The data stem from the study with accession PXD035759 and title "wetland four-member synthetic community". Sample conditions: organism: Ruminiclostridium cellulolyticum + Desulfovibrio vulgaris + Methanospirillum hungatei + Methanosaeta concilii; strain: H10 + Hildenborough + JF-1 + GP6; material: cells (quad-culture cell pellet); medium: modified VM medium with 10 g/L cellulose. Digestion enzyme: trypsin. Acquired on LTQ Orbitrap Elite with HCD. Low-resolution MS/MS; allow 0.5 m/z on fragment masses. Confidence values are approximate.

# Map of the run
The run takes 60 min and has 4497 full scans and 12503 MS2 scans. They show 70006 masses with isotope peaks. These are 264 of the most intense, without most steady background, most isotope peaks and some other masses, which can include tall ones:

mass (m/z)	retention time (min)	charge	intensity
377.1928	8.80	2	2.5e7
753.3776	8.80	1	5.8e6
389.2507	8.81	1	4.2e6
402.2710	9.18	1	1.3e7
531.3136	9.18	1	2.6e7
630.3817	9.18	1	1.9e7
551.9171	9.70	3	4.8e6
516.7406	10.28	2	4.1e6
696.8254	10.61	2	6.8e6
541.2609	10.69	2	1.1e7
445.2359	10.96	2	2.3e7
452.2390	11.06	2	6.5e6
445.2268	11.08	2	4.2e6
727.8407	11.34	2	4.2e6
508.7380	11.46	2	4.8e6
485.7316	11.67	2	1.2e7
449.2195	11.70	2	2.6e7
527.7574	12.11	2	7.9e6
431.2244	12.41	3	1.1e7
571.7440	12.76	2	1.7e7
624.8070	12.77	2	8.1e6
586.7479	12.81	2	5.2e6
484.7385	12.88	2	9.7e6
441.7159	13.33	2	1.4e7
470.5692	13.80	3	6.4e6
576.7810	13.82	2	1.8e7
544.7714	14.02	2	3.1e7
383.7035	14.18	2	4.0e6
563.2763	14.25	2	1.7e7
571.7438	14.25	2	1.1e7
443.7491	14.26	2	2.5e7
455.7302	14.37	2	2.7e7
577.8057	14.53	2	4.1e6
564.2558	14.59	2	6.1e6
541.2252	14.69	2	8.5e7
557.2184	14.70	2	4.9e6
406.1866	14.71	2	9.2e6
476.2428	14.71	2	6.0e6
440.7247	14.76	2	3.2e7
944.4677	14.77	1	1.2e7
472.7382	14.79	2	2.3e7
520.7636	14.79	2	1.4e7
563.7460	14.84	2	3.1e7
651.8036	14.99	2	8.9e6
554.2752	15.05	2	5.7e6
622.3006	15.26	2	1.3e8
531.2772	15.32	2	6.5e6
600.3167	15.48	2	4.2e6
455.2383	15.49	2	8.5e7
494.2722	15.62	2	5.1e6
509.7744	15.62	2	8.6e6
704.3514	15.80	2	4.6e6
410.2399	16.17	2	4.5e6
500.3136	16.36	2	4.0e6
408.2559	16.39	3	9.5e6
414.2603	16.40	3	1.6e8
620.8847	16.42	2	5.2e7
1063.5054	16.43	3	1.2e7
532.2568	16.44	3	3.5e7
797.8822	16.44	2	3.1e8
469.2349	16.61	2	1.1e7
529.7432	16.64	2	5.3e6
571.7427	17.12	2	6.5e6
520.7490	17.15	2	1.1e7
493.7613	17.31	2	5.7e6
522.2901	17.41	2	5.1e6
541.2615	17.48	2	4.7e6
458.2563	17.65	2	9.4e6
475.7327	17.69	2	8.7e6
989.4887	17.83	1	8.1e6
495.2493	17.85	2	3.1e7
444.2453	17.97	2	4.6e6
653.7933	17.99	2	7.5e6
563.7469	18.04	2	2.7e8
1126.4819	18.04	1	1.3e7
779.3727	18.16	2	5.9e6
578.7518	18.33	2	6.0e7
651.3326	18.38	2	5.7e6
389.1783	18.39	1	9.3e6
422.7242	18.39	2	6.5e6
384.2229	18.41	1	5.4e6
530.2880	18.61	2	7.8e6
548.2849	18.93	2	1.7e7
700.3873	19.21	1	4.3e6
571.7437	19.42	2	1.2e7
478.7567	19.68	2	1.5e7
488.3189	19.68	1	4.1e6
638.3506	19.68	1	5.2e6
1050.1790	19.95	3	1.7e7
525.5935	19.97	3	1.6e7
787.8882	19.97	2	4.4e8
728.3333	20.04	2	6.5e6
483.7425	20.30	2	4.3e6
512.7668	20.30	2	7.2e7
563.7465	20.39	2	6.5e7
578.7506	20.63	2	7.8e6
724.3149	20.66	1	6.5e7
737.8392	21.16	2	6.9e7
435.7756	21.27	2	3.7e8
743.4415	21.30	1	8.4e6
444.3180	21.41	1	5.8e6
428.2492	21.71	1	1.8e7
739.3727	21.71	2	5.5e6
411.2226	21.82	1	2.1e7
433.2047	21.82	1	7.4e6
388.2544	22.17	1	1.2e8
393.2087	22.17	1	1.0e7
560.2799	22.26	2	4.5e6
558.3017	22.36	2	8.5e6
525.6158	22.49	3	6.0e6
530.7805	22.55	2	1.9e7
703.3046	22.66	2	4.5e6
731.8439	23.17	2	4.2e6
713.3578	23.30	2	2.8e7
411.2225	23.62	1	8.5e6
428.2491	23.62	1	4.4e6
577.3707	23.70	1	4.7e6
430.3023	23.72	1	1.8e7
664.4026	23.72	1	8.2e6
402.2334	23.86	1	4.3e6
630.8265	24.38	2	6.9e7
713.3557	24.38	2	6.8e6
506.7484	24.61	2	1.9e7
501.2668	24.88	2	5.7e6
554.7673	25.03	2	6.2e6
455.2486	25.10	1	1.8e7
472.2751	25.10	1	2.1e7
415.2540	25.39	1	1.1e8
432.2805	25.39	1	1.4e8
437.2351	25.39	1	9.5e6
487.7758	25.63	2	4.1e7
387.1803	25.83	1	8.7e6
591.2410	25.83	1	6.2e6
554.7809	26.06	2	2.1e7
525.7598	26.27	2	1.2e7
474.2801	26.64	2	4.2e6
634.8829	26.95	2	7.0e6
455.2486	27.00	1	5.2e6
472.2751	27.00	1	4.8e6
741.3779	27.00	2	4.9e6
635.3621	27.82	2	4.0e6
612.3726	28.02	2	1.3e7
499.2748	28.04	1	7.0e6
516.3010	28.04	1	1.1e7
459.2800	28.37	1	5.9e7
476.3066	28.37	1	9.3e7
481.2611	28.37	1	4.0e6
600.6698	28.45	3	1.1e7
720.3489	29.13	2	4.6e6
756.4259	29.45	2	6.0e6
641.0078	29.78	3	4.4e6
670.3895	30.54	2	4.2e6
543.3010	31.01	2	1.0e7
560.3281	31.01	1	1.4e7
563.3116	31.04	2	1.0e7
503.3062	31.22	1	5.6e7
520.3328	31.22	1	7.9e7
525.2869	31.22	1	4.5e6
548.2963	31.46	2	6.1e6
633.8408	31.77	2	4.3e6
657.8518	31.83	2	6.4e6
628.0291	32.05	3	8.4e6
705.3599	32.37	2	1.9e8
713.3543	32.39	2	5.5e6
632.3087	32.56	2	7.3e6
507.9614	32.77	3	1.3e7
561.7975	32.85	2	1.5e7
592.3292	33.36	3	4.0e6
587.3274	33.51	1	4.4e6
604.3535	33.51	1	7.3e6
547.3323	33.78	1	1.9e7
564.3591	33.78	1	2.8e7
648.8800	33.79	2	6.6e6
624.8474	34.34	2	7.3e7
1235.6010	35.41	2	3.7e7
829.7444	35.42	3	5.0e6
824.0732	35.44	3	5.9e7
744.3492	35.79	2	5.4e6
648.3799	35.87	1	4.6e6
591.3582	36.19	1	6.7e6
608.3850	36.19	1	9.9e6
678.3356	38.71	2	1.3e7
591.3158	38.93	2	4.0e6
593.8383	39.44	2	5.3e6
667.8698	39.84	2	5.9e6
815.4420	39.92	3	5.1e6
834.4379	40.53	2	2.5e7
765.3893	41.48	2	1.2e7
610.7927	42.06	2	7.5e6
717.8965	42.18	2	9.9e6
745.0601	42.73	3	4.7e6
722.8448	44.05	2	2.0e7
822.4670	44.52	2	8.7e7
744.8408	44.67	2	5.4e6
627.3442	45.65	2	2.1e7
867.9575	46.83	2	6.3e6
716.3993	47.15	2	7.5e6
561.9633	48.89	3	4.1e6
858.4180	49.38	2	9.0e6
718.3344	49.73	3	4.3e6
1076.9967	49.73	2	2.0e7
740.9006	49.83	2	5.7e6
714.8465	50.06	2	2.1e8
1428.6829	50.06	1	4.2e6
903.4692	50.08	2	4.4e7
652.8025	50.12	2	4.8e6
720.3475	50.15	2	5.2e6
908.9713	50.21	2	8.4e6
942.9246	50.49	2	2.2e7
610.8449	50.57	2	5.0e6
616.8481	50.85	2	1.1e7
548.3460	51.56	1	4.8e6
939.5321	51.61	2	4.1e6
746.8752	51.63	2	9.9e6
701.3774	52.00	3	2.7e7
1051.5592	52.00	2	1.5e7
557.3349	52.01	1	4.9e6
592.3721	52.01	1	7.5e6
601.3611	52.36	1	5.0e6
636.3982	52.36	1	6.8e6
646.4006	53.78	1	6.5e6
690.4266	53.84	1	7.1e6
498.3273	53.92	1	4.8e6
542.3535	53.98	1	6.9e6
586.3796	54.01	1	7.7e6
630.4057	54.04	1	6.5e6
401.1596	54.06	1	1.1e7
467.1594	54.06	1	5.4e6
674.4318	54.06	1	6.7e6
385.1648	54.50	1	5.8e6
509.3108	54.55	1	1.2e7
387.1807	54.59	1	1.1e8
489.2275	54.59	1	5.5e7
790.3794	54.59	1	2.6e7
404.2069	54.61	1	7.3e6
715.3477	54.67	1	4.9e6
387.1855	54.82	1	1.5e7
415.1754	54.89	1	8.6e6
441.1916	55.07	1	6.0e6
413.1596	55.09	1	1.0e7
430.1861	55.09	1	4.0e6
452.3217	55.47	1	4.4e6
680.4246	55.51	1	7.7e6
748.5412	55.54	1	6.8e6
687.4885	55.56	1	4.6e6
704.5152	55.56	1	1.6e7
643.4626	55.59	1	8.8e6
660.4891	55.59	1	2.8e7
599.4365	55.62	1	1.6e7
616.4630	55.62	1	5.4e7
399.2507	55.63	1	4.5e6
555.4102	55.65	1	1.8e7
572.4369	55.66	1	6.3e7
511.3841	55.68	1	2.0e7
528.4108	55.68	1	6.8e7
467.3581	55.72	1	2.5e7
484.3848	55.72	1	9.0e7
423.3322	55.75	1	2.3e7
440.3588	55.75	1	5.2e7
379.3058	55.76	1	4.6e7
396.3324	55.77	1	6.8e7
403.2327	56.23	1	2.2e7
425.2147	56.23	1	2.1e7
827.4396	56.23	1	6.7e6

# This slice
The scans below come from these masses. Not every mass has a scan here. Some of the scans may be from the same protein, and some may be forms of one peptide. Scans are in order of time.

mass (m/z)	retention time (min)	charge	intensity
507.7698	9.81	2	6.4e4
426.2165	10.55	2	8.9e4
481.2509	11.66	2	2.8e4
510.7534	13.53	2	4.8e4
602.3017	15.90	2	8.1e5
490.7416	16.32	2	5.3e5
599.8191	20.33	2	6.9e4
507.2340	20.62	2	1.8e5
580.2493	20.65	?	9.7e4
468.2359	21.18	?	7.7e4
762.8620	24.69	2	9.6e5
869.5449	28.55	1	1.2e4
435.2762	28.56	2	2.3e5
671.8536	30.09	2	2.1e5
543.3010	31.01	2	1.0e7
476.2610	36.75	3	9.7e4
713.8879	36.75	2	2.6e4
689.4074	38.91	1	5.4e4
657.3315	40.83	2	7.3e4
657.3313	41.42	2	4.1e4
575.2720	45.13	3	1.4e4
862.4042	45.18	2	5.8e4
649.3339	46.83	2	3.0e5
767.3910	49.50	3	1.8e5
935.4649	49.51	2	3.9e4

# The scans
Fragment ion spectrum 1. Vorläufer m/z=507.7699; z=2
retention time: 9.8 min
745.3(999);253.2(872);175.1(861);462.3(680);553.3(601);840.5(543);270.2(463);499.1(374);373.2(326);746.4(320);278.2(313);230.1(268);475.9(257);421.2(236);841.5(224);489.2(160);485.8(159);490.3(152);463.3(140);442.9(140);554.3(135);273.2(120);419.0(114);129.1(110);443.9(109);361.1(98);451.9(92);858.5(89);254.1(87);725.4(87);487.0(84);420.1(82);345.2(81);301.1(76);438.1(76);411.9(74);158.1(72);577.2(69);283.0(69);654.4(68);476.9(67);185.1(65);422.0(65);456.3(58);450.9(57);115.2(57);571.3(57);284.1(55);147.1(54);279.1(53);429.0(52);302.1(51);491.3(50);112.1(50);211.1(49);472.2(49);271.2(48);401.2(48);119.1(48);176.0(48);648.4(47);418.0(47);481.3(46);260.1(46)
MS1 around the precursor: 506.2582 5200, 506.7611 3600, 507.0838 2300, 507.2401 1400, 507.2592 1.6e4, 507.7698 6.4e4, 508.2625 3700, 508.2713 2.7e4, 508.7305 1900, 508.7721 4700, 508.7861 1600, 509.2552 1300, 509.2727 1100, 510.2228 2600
Leading candidate: LRPADTADR [99%]
Source protein: MTH1175-like domain family protein (DVU_2108, Q72A89, Nitratidesulfovibrio vulgaris)
Explained peaks: y_1 (175.1), y_3 (361.1), y_4 (462.3), y_5 (577.2), y_6 (648.4), y_7 (745.3), y_7++ (373.2), b_2 (270.2), b_5 (553.3), b_6 (654.4), b_7 (725.4), b_8 (840.5), y_1-NH3 (158.1), y_2-NH3 (273.2), b_2-NH3 (253.2), prec-H2O++ (499.1), y_4 isotope (463.3), b_5 isotope (554.3), y_7 isotope (746.4), b_8 isotope (841.5)

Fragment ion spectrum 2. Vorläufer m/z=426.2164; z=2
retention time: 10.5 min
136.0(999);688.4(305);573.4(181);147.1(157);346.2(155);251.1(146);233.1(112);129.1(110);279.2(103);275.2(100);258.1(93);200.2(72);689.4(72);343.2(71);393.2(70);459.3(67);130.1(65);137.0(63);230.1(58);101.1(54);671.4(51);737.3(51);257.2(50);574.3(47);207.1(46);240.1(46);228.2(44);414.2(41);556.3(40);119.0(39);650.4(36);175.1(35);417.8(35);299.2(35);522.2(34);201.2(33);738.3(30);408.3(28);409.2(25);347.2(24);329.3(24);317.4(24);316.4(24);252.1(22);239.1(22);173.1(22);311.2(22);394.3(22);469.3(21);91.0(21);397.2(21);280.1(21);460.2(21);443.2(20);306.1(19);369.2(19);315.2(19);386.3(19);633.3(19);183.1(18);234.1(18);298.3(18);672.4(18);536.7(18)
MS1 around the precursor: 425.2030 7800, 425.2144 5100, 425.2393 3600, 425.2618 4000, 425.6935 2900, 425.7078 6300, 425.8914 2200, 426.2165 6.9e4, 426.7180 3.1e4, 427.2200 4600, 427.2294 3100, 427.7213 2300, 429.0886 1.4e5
Leading candidate: YDNLAQK [99%]
Source protein: Histidine--tRNA ligase (hisS, B8I3F2)
Explained peaks: y_1 (147.1), y_2 (275.2), y_3 (346.2), y_4 (459.3), y_5 (573.4), y_6 (688.4), b_2 (279.2), b_3 (393.2), y_1-H2O (129.1), y_2-H2O (257.2), y_2-NH3 (258.1), y_3-NH3 (329.3), y_5-NH3 (556.3), y_6-NH3 (671.4), a_2 (251.1), b_3 isotope (394.3), y_4 isotope (460.2), y_5 isotope (574.3), y_6-NH3 isotope (672.4), y_6 isotope (689.4)

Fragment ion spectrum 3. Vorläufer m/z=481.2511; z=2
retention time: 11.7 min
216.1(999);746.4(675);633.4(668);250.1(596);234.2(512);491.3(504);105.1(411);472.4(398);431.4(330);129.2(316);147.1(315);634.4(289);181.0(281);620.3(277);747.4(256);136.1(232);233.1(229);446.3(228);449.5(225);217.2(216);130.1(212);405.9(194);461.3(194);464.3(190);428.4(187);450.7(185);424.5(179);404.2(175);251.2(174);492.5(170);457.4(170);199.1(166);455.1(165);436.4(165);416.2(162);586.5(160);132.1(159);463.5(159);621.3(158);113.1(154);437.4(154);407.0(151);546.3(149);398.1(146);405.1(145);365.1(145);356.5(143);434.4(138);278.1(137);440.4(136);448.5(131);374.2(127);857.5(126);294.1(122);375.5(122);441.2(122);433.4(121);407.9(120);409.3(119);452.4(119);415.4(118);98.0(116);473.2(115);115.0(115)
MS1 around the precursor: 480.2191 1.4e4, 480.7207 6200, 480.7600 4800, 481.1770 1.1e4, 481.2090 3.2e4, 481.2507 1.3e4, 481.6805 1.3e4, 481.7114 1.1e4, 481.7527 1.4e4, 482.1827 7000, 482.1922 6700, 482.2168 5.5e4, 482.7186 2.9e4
Leading candidate: SQISDGNIK [99%]
Source protein: Large ribosomal subunit protein eL19 (rplS, F4BZU5, Methanothrix soehngenii)
Explained peaks: y_1 (147.1), y_3 (374.2), y_4 (431.4), y_5 (546.3), y_6 (633.4), y_7 (746.4), b_2 (216.1), b_4 (416.2), y_1-H2O (129.2), y_8-NH3 (857.5), b_2-NH3 (199.1), b_4-H2O (398.1), prec-H2O++ (472.4), y_6 isotope (634.4), y_7 isotope (747.4)

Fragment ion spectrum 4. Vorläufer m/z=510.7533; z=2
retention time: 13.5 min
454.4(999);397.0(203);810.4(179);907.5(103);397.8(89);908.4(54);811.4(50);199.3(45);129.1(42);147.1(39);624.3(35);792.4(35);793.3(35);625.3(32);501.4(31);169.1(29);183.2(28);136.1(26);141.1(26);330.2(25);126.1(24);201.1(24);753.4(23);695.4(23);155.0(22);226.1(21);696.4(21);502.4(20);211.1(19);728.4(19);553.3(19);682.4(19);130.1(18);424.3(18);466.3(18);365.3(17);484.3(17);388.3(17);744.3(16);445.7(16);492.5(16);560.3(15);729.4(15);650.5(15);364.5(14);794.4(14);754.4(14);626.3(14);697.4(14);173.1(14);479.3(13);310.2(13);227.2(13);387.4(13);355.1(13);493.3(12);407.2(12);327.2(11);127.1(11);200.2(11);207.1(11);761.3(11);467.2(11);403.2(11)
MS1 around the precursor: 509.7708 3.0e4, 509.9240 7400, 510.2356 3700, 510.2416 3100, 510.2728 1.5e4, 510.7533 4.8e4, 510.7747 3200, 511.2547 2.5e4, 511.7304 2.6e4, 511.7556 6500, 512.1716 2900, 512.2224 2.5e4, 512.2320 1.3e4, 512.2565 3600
Leading candidate: IPGAEENYK [99%]
Source protein: GTPase Obg (obg, B8I179)
Explained peaks: y_1 (147.1), y_6 (753.4), y_7 (810.4), y_8 (907.5), y_8++ (454.4), y_1-H2O (129.1), y_7-H2O (792.4), y_7-H2O++ (397.0), a_2 (183.2), imm. Y (136.1), y_6 isotope (754.4), y_7 isotope (811.4), y_8 isotope (908.4)

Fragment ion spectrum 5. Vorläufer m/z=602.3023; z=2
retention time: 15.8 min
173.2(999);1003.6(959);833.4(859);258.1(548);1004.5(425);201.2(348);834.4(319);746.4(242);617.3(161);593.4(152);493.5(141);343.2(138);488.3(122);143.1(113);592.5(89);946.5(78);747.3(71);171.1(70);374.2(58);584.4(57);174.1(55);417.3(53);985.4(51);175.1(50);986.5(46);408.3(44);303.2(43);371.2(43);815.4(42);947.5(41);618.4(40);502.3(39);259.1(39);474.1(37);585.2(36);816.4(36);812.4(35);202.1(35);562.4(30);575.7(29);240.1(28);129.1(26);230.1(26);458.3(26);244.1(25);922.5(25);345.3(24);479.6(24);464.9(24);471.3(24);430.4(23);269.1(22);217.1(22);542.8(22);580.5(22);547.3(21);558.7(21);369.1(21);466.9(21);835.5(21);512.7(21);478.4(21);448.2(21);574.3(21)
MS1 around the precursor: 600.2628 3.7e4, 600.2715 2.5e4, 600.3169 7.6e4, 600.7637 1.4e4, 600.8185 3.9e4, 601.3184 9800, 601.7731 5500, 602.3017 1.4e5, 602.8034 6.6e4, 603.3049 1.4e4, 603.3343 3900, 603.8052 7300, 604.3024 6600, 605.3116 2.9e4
Leading candidate: SIGLSEENAQR [99%]
Source protein: Histidine--tRNA ligase (hisS, B8I3F2)
Explained peaks: y_1 (175.1), y_2 (303.2), y_3 (374.2), y_4 (488.3), y_5 (617.3), y_6 (746.4), y_7 (833.4), y_8 (946.5), y_9 (1003.6), y_9++ (502.3), b_2 (201.2), b_3 (258.1), b_4 (371.2), b_5 (458.3), y_4-NH3 (471.3), y_7-H2O (815.4), y_9-H2O (985.4), y_9-H2O++ (493.5), b_3-H2O (240.1), b_8-H2O (812.4), a_2 (173.2), a_4 (343.2), prec-H2O++ (593.4), y_5 isotope (618.4), y_6 isotope (747.3), y_7 isotope (834.4), y_8 isotope (947.5), y_9 isotope (1004.5)

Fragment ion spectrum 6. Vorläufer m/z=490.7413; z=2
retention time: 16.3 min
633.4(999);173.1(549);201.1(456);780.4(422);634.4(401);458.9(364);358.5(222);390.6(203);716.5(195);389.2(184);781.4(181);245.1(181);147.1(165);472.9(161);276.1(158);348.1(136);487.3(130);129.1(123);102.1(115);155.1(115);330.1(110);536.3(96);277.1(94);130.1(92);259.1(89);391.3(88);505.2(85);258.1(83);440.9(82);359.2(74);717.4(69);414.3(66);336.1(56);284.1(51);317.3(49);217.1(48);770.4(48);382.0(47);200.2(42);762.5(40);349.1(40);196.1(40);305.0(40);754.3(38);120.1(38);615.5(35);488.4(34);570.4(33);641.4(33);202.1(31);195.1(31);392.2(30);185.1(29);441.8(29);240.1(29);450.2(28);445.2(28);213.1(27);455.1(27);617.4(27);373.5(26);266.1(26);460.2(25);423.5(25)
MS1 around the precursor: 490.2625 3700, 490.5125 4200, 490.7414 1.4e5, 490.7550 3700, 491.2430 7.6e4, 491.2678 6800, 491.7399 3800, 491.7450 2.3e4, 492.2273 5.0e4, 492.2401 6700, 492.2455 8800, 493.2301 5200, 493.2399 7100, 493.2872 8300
Leading candidate: AEM[Oxidation]PFIEK [99%]
Source protein: Acetyl-CoA decarbonylase/synthase complex subunit beta (cdhC, F4C0K6, Methanothrix soehngenii)
Explained peaks: y_1 (147.1), y_2 (276.1), y_3 (389.2), y_4 (536.3), y_5 (633.4), y_5++ (317.3), y_6 (780.4), y_6++ (390.6), b_2 (201.1), b_3 (348.1), b_4 (445.2), y_1-H2O (129.1), y_2-H2O (258.1), y_2-NH3 (259.1), y_6-H2O (762.5), b_3-H2O (330.1), a_2 (173.1), imm. F (120.1), y_5 isotope (634.4), y_6 isotope (781.4)

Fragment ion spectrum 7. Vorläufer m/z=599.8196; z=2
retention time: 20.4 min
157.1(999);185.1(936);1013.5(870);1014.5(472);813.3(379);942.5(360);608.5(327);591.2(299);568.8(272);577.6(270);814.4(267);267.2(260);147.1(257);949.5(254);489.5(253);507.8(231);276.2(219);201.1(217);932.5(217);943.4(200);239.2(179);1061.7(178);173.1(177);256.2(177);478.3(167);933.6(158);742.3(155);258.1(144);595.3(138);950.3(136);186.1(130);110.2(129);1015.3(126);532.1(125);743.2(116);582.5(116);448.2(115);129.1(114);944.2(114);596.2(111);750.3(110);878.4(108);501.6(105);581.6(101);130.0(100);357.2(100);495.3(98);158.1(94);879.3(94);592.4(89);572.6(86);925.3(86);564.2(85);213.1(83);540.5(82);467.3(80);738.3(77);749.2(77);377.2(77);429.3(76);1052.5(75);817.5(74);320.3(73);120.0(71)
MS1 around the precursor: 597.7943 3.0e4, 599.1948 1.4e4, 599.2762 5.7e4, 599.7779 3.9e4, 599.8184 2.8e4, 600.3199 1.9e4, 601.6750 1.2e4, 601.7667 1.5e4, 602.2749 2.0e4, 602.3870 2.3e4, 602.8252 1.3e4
Leading candidate: HEDLIITTEK [99%]
Source protein: biotin carboxylase (Ccel_0932, B8I8R5)
Explained peaks: y_1 (147.1), y_2 (276.2), y_3 (377.2), y_4 (478.3), y_7 (817.5), y_8 (932.5), y_9 (1061.7), b_2 (267.2), b_4 (495.3), b_5 (608.5), b_9 (1052.5), y_1-H2O (129.1), y_2-H2O (258.1), a_2 (239.2), y_8 isotope (933.6)

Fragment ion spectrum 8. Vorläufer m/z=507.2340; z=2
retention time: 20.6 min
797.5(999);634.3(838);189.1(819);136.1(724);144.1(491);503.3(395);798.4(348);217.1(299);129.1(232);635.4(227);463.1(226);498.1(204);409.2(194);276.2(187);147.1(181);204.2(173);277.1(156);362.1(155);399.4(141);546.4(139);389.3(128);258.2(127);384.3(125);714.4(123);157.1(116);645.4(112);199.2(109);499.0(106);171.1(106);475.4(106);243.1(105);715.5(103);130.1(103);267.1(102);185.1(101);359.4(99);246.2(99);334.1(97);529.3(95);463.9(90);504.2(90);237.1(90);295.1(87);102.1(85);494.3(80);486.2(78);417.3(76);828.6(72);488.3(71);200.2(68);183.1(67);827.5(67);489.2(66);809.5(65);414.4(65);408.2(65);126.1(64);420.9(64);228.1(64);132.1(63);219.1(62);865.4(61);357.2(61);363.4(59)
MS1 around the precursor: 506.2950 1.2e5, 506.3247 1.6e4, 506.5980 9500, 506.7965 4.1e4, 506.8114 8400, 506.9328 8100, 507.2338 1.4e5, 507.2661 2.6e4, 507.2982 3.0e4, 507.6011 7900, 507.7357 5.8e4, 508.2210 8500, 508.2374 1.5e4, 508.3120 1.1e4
Leading candidate: DTYMNIEK [99%]
Source protein: biotin carboxylase (Ccel_0932, B8I8R5)
Explained peaks: y_1 (147.1), y_2 (276.2), y_3 (389.3), y_4 (503.3), y_5 (634.3), y_6 (797.5), y_6++ (399.4), b_2 (217.1), y_1-H2O (129.1), y_2-H2O (258.2), b_2-H2O (199.2), b_3-H2O (362.1), a_2 (189.1), imm. Y (136.1), y_4 isotope (504.2), y_5 isotope (635.4), y_6 isotope (798.4)

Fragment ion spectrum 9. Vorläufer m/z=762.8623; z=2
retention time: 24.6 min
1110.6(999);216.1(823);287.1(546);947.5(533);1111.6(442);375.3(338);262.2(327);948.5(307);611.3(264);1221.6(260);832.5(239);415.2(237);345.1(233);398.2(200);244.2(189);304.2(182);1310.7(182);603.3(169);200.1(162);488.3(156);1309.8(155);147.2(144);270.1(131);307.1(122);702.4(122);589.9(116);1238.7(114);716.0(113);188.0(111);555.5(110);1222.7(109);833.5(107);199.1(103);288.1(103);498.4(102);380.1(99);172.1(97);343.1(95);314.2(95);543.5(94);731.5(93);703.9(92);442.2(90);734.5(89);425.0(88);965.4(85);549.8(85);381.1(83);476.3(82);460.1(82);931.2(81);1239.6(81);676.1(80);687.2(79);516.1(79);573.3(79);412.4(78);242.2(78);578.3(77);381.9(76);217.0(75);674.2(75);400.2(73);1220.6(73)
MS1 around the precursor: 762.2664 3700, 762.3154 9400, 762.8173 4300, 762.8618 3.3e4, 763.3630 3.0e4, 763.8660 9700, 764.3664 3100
Leading candidate: TNAQYDTQDIIDK [99%]
Source protein: Cell envelope-related transcriptional attenuator (Ccel_1717, B8I2S5)
Explained peaks: y_1 (147.2), y_2 (262.2), y_3 (375.3), y_4 (488.3), y_5 (603.3), y_6 (731.5), y_7 (832.5), y_8 (947.5), y_9 (1110.6), y_10 (1238.7), y_11 (1309.8), b_2 (216.1), b_3 (287.1), b_4 (415.2), b_5 (578.3), y_2-H2O (244.2), y_10-H2O (1220.6), y_10-NH3 (1221.6), b_2-NH3 (199.1), b_3-NH3 (270.1), b_4-NH3 (398.2), a_2 (188.0), y_7 isotope (833.5), y_8 isotope (948.5), y_9 isotope (1111.6), y_10-NH3 isotope (1222.7), y_10 isotope (1239.6)

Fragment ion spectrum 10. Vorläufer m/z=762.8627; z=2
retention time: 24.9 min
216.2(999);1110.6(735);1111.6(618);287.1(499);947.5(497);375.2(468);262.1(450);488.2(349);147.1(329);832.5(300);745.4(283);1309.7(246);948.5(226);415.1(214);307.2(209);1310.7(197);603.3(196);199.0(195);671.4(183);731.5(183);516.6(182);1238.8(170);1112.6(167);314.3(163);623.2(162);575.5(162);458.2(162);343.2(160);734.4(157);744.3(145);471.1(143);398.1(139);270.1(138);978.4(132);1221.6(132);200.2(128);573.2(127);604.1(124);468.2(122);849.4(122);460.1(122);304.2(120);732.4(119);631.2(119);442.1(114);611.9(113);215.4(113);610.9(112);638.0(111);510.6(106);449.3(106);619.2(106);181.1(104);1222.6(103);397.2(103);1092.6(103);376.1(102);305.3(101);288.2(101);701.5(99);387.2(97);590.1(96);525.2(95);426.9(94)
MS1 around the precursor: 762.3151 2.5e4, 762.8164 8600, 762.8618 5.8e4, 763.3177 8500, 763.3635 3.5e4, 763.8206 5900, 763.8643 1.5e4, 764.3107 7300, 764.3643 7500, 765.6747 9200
Same precursor as scan 9 and at about the same time. The peaks in common include scan 9's y_4, y_5, y_6, y_7, y_8, y_9, y_10 and y_11.
Leading candidate: TNAQYDTQDIIDK [99%]
Source protein: Cell envelope-related transcriptional attenuator (Ccel_1717, B8I2S5)
Explained peaks: y_1 (147.1), y_2 (262.1), y_3 (375.2), y_4 (488.2), y_5 (603.3), y_6 (731.5), y_7 (832.5), y_8 (947.5), y_9 (1110.6), y_10 (1238.8), y_11 (1309.7), b_2 (216.2), b_3 (287.1), b_4 (415.1), y_9-H2O (1092.6), y_10-NH3 (1221.6), b_2-NH3 (199.0), b_3-NH3 (270.1), b_4-H2O (397.2), b_4-NH3 (398.1), a_4 (387.2), y_3 isotope (376.1), y_8 isotope (948.5), y_9 isotope (1111.6), y_10-NH3 isotope (1222.6), y_11 isotope (1310.7)

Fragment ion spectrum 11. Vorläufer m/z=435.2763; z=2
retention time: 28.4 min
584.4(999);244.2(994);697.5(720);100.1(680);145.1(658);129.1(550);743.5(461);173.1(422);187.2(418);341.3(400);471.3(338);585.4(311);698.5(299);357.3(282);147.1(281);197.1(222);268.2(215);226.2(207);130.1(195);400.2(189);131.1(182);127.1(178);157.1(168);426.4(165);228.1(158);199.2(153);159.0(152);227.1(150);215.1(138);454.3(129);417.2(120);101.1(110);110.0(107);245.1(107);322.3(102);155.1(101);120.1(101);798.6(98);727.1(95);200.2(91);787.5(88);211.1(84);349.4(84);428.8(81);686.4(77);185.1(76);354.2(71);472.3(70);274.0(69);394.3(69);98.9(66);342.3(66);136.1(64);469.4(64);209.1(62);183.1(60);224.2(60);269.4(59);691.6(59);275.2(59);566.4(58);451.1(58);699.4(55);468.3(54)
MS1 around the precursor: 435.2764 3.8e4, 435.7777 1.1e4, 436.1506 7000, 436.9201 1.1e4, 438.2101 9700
Leading candidate: ATILNLPK [99%]
Source protein: Cell envelope-related transcriptional attenuator (Ccel_1717, B8I2S5)
Explained peaks: y_1 (147.1), y_2 (244.2), y_3 (357.3), y_4 (471.3), y_5 (584.4), y_6 (697.5), y_6++ (349.4), y_7 (798.6), b_2 (173.1), y_1-H2O (129.1), y_2-H2O (226.2), y_4-NH3 (454.3), y_5-H2O (566.4), b_2-H2O (155.1), b_3-H2O (268.2), a_2 (145.1), prec-H2O++ (426.4), y_4 isotope (472.3), y_5 isotope (585.4), y_6 isotope (698.5)

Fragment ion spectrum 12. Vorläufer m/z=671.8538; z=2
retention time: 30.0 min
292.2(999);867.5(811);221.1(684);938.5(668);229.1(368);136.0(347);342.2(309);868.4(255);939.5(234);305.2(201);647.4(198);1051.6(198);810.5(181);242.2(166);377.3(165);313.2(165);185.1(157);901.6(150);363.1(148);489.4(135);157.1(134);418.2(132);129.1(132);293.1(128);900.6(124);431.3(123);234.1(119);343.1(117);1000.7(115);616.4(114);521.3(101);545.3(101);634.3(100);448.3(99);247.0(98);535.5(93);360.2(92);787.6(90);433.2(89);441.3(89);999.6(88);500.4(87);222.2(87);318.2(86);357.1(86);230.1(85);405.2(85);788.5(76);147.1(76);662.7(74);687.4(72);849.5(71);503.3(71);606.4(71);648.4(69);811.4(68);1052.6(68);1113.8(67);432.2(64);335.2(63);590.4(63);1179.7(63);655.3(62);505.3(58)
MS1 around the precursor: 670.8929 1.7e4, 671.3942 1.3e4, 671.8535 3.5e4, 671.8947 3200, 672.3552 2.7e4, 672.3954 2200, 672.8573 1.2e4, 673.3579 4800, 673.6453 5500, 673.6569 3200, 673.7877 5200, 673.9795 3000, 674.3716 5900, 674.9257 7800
Leading candidate: YGALAGYGTAIASK [99%]
Source protein: Uncharacterized protein (MCON_0474, F4BWK6, Methanothrix soehngenii)
Explained peaks: y_1 (147.1), y_2 (234.1), y_3 (305.2), y_4 (418.2), y_5 (489.4), y_6 (590.4), y_7 (647.4), y_8 (810.5), y_9 (867.5), y_10 (938.5), y_11 (1051.6), y_13 (1179.7), b_2 (221.1), b_3 (292.2), b_4 (405.2), y_1-H2O (129.1), y_9-H2O (849.5), a_4 (377.3), a_5 (448.3), a_6 (505.3), y_7 isotope (648.4), y_8 isotope (811.4), y_9 isotope (868.4), y_10 isotope (939.5), y_11 isotope (1052.6)

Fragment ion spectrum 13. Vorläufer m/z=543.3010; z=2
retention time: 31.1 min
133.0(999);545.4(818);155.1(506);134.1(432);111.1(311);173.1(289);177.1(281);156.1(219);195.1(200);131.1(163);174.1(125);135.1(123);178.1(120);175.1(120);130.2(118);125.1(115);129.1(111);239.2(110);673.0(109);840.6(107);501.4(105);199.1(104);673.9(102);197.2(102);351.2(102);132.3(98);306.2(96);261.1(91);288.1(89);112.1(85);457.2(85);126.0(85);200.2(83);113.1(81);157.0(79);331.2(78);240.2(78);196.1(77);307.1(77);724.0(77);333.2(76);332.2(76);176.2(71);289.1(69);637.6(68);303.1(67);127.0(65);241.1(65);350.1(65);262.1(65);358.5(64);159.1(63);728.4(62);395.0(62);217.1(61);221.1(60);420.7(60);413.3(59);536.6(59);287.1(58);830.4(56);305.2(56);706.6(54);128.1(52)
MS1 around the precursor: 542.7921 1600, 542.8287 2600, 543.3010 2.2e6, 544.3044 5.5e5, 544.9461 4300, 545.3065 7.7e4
Leading candidate: none found

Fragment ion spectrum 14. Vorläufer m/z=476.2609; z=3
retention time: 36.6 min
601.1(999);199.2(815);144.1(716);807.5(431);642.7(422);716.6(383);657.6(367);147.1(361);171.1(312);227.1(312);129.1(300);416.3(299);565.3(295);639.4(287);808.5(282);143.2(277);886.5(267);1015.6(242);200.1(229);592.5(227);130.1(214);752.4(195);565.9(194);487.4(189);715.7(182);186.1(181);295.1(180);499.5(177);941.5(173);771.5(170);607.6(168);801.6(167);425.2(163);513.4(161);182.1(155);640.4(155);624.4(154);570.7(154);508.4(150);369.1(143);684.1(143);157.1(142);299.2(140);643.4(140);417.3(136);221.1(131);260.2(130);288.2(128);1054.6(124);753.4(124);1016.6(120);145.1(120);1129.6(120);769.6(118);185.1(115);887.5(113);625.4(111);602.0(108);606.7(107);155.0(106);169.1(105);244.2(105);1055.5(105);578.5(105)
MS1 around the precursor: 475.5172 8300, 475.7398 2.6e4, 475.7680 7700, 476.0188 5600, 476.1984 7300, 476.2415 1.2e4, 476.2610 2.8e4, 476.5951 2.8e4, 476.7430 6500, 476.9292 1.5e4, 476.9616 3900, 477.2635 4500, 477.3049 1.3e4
Leading candidate: ILANEDFHNLIK [99%]
Source protein: Short-chain dehydrogenase/reductase SDR (Ccel_2618, B8I6V4)
Explained peaks: y_1 (147.1), y_2 (260.2), y_4 (487.4), y_5 (624.4), y_6 (771.5), y_7 (886.5), y_8 (1015.6), y_8++ (508.4), y_9 (1129.6), y_9++ (565.3), y_10++ (601.1), y_11++ (657.6), b_2 (227.1), b_9 (1054.6), y_1-H2O (129.1), a_2 (199.2), y_7 isotope (887.5), y_8 isotope (1016.6), b_9 isotope (1055.5)

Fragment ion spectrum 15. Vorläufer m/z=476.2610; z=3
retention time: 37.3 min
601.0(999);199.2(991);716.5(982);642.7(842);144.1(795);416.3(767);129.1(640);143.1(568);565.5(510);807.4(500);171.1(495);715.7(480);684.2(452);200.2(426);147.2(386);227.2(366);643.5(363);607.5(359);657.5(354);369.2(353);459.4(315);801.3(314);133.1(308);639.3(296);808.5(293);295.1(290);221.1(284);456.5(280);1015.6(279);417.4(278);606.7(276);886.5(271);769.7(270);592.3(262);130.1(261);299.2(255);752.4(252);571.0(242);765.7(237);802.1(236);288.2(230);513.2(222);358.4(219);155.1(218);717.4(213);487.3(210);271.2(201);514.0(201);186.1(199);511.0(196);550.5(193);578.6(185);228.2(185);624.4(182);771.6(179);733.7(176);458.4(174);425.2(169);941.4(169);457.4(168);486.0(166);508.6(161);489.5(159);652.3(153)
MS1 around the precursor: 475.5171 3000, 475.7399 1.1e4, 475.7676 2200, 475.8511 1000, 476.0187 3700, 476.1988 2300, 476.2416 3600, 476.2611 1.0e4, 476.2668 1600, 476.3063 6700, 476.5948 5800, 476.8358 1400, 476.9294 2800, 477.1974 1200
Same precursor as scan 14. Recurring here: scan 14's y_5, y_6, y_7, y_8, y_8++, y_9++, y_10++ and y_11++.
Leading candidate: ILANEDFHNLIK [99%]
Source protein: Short-chain dehydrogenase/reductase SDR (Ccel_2618, B8I6V4)
Explained peaks: y_1 (147.2), y_4 (487.3), y_5 (624.4), y_6 (771.6), y_7 (886.5), y_8 (1015.6), y_8++ (508.6), y_9++ (565.5), y_10++ (601.0), y_11++ (657.5), b_2 (227.2), y_1-H2O (129.1), a_2 (199.2)

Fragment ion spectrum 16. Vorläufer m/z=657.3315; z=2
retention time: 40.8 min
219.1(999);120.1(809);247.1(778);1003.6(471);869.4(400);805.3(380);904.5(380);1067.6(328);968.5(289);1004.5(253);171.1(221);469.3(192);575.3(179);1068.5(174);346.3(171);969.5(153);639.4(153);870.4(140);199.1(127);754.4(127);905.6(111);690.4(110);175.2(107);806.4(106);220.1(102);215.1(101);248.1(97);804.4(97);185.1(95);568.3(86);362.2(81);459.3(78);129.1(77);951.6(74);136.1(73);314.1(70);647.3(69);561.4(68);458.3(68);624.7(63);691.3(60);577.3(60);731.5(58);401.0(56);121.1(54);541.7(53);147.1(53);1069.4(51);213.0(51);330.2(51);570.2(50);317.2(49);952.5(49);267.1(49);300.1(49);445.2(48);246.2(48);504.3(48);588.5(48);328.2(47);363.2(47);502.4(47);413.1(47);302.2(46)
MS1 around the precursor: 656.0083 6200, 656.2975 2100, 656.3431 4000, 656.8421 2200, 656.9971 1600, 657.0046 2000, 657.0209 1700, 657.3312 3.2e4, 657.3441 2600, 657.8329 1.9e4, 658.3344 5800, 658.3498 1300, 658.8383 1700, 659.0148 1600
Leading candidate: FVVVDDAVFM[Oxidation]R [99%]
Source protein: Stage 0 sporulation protein A homolog (Ccel_1794, B8I301)
Explained peaks: y_1 (175.2), y_3 (469.3), y_4 (568.3), y_5 (639.4), y_6 (754.4), y_7 (869.4), y_8 (968.5), y_9 (1067.6), b_2 (247.1), b_3 (346.3), b_4 (445.2), y_8-NH3 (951.6), b_3-H2O (328.2), a_2 (219.1), y_7 isotope (870.4), y_8-NH3 isotope (952.5), y_8 isotope (969.5), y_9 isotope (1068.5)

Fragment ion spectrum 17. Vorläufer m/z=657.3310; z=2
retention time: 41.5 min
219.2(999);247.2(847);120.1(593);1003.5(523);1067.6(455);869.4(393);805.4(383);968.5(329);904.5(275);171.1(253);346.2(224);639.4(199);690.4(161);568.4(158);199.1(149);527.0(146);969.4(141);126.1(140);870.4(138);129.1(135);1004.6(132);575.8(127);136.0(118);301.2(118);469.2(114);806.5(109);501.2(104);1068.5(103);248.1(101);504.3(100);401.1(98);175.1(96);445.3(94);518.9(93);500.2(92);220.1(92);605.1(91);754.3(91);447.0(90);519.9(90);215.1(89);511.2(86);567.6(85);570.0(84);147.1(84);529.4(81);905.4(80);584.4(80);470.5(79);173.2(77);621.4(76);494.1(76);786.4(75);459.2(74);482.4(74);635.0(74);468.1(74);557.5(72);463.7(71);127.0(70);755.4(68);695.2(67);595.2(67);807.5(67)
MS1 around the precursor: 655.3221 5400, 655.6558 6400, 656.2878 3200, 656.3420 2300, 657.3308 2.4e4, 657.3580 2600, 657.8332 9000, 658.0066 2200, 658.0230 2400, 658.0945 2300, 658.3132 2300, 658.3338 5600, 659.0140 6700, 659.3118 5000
The same precursor as scan 16. Shared peaks include scan 16's y_1, y_3, y_4, y_5, y_6, y_7, y_8 and y_9.
Leading candidate: FVVVDDAVFM[Oxidation]R [99%]
Source protein: Stage 0 sporulation protein A homolog (Ccel_1794, B8I301)
Explained peaks: y_1 (175.1), y_3 (469.2), y_4 (568.4), y_5 (639.4), y_6 (754.3), y_7 (869.4), y_8 (968.5), y_9 (1067.6), b_2 (247.2), b_3 (346.2), b_4 (445.3), y_5-H2O (621.4), a_2 (219.2), y_7 isotope (870.4), y_8 isotope (969.4), y_9 isotope (1068.5)

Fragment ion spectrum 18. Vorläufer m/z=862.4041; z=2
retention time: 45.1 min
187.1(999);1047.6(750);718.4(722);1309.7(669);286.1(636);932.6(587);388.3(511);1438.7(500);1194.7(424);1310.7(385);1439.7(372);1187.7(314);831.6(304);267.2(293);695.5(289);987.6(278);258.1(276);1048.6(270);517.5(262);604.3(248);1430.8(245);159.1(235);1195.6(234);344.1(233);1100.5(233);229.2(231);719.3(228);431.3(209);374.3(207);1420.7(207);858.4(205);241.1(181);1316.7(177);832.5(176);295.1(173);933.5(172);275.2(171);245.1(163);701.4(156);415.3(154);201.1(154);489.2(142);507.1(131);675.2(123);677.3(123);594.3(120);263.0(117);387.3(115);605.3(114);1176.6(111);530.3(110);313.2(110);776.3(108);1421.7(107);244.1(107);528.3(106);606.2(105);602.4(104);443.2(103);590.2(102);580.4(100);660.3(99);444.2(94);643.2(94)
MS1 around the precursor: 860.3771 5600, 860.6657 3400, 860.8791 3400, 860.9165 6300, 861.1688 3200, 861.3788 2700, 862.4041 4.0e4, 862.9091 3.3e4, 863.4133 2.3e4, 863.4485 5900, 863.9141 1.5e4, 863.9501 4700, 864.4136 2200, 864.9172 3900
Leading candidate: DAVEDFDTINSELQK [99%]
Source protein: GTPase Obg (obg, B8I179)
Explained peaks: y_2 (275.2), y_3 (388.3), y_4 (517.5), y_5 (604.3), y_6 (718.4), y_7 (831.6), y_8 (932.6), y_9 (1047.6), y_10 (1194.7), y_11 (1309.7), y_12 (1438.7), b_2 (187.1), b_3 (286.1), b_4 (415.3), b_5 (530.3), b_6 (677.3), y_6-NH3 (701.4), y_10-H2O (1176.6), y_12-H2O (1420.7), a_2 (159.1), a_4 (387.3), a_3 or y_2-NH3 (258.1), y_5 isotope (605.3), y_6 isotope (719.3), y_7 isotope (832.5), y_8 isotope (933.5), y_9 isotope (1048.6), y_10 isotope (1195.6), y_11 isotope (1310.7), y_12 isotope (1439.7)

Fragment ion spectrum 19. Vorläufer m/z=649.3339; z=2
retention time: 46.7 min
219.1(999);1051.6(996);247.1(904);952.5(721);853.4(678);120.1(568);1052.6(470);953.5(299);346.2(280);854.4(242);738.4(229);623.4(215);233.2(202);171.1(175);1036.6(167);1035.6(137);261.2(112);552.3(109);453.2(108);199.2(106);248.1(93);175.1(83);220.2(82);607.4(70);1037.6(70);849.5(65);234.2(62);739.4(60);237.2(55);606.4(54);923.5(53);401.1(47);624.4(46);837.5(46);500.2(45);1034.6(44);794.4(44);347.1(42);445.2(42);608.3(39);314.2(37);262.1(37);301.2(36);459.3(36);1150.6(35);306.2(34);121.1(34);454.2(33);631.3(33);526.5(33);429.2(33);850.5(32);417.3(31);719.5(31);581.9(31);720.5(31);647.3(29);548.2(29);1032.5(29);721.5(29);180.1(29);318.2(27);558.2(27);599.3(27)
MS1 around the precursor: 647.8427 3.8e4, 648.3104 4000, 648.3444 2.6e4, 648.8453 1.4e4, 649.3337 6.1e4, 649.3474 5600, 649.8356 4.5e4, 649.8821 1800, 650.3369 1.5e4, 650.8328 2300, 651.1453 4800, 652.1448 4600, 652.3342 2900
Against scan 17, this peptide measures about 15.99 Da lighter. Shared peaks include scan 17's b_2, b_3, b_4 and y_1. Moved by the same mass: that scan's y_3 to 453.2, y_4 to 552.3, y_5 to 623.4, y_6 to 738.4, y_7 to 853.4.
Leading candidate: FVVVDDAVFMR [99%]
Source protein: Stage 0 sporulation protein A homolog (Ccel_1794, B8I301)
Explained peaks: y_1 (175.1), y_2 (306.2), y_3 (453.2), y_4 (552.3), y_5 (623.4), y_6 (738.4), y_7 (853.4), y_8 (952.5), y_9 (1051.6), y_10 (1150.6), b_2 (247.1), b_3 (346.2), b_4 (445.2), y_5-NH3 (606.4), y_9-NH3 (1034.6), a_2 (219.1), a_3 (318.2), a_4 (417.3), a_6 (647.3), y_3 isotope (454.2), y_5 isotope (624.4), y_6 isotope (739.4), y_7 isotope (854.4), y_8 isotope (953.5), y_9 isotope (1052.6)

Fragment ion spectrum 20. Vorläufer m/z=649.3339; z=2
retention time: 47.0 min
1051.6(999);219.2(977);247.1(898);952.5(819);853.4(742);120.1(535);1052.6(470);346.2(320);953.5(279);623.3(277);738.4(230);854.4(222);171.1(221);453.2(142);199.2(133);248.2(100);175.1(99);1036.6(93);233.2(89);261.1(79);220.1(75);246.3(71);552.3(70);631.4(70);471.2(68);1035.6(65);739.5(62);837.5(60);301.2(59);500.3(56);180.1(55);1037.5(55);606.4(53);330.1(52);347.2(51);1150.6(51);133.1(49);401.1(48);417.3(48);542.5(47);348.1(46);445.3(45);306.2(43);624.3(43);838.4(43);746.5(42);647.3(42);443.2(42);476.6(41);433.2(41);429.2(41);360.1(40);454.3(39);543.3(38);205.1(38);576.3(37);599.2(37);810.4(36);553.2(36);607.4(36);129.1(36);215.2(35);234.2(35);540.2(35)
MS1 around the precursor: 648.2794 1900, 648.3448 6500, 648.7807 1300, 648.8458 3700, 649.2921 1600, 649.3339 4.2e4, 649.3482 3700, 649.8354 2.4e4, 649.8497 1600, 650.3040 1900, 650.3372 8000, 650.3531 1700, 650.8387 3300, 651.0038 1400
Same precursor as scan 19 and at about the same time. The peaks in common include that scan's y_3, y_4, y_5, y_6, y_7, y_8, y_9 and y_10.
Leading candidate: FVVVDDAVFMR [99%]
Source protein: Stage 0 sporulation protein A homolog (Ccel_1794, B8I301)
Explained peaks: y_1 (175.1), y_2 (306.2), y_3 (453.2), y_4 (552.3), y_5 (623.3), y_6 (738.4), y_7 (853.4), y_8 (952.5), y_9 (1051.6), y_10 (1150.6), b_2 (247.1), b_3 (346.2), b_4 (445.3), b_7 (746.5), a_2 (219.2), a_4 (417.3), y_3 isotope (454.3), y_5 isotope (624.3), y_6 isotope (739.5), y_7 isotope (854.4), y_8 isotope (953.5), y_9 isotope (1052.6)

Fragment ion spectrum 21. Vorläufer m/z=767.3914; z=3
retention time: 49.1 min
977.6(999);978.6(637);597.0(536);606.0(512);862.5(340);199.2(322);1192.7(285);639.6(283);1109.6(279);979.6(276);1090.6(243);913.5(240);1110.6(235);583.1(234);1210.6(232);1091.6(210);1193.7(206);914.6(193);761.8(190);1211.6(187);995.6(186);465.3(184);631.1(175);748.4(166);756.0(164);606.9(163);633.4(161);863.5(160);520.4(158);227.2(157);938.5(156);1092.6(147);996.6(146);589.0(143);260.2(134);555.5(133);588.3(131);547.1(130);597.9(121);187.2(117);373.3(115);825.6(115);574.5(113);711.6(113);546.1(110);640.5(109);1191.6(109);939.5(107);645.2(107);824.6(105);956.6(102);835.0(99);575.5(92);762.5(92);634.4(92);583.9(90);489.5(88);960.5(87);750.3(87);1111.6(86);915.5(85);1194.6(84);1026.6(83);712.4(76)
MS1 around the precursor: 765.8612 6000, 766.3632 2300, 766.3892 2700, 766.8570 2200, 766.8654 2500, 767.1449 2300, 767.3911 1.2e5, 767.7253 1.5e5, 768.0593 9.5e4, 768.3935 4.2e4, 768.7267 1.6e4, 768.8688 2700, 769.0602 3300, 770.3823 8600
Leading candidate: no confident match

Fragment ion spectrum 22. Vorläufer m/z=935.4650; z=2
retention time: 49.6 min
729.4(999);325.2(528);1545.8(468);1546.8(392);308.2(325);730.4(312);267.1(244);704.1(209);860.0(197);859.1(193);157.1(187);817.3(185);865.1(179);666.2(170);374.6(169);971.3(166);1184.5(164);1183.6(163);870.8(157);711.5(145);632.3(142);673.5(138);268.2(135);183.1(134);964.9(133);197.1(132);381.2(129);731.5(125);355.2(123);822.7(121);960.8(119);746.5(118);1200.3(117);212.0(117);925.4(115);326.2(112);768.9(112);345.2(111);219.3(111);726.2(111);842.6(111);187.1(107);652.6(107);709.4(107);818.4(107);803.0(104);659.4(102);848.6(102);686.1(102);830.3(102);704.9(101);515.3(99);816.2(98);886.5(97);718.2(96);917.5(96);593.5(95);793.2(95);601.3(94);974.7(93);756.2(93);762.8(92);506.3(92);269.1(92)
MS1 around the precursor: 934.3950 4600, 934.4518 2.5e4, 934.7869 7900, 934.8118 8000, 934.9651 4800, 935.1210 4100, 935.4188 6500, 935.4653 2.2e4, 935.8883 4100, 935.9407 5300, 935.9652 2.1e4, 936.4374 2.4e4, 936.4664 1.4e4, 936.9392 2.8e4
Leading candidate: NPIPFEMAQIPGPEMAK [90%]
Source protein: Acetyl-CoA decarbonylase/synthase complex subunit epsilon (cdhB, F4C0K7, Methanothrix soehngenii)
Explained peaks: y_6 (632.3), y_7 (729.4), y_8 (842.6), y_14 (1545.8), b_2 (212.0), b_3 (325.2), b_3-NH3 (308.2), y_7 isotope (730.4), y_14 isotope (1546.8)

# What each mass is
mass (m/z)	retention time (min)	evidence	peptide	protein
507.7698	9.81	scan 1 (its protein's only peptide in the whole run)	LRPADTADR	MTH1175-like domain family protein (Q72A89) (rests on one peptide)
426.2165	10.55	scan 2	YDNLAQK	hisS
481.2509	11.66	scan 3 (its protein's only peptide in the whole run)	SQISDGNIK	rplS (rests on one peptide)
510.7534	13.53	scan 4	IPGAEENYK	obg
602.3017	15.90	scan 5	SIGLSEENAQR	hisS
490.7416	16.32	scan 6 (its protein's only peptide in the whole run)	AEM[Oxidation]PFIEK	cdhC (rests on one peptide)
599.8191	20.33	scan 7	HEDLIITTEK	biotin carboxylase (B8I8R5)
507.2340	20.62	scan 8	DTYMNIEK	biotin carboxylase (B8I8R5)
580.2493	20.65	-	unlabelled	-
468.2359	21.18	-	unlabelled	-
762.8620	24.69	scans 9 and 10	TNAQYDTQDIIDK	Cell envelope-related transcriptional attenuator (B8I2S5)
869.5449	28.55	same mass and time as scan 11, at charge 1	ATILNLPK	Cell envelope-related transcriptional attenuator (B8I2S5)
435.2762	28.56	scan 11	ATILNLPK	Cell envelope-related transcriptional attenuator (B8I2S5)
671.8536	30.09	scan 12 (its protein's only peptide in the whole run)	YGALAGYGTAIASK	Uncharacterized protein (F4BWK6) (rests on one peptide)
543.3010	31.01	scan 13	likely an ethoxylated polymer, in a series 44.026 Da apart in neutral mass	-
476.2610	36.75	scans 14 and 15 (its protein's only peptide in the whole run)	ILANEDFHNLIK	Short-chain dehydrogenase/reductase SDR (B8I6V4) (rests on one peptide)
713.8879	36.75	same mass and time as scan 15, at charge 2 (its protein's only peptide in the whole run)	ILANEDFHNLIK	Short-chain dehydrogenase/reductase SDR (B8I6V4) (rests on one peptide)
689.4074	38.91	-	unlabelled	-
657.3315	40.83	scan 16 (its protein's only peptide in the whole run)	FVVVDDAVFM[Oxidation]R	Stage 0 sporulation protein A homolog (B8I301) (rests on one peptide)
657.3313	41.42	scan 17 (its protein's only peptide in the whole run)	FVVVDDAVFM[Oxidation]R	Stage 0 sporulation protein A homolog (B8I301) (rests on one peptide)
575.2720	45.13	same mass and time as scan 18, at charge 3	DAVEDFDTINSELQK	obg
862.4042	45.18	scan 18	DAVEDFDTINSELQK	obg
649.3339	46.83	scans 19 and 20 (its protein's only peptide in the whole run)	FVVVDDAVFMR	Stage 0 sporulation protein A homolog (B8I301) (rests on one peptide)
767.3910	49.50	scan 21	unlabelled	-
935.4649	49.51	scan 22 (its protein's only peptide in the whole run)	NPIPFEMAQIPGPEMAK	cdhB (rests on one peptide)

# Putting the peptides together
- Scans 2 and 5: 2 peptides of Histidine--tRNA ligase (hisS, B8I3F2). These scans cover residues 207-217 and 306-312 of its 442 residues.
- Scans 4 and 18: 2 peptides of GTPase Obg (obg, B8I179). These scans cover residues 253-267 and 286-294 of its 425 residues.
- Scans 7 and 8: 2 peptides of biotin carboxylase (Ccel_0932, B8I8R5). These scans cover residues 58-65 and 444-453 of its 513 residues.
- Scans 9, 10 and 11: 2 peptides of Cell envelope-related transcriptional attenuator (Ccel_1717, B8I2S5). These scans cover residues 253-260 and 325-337 of its 379 residues.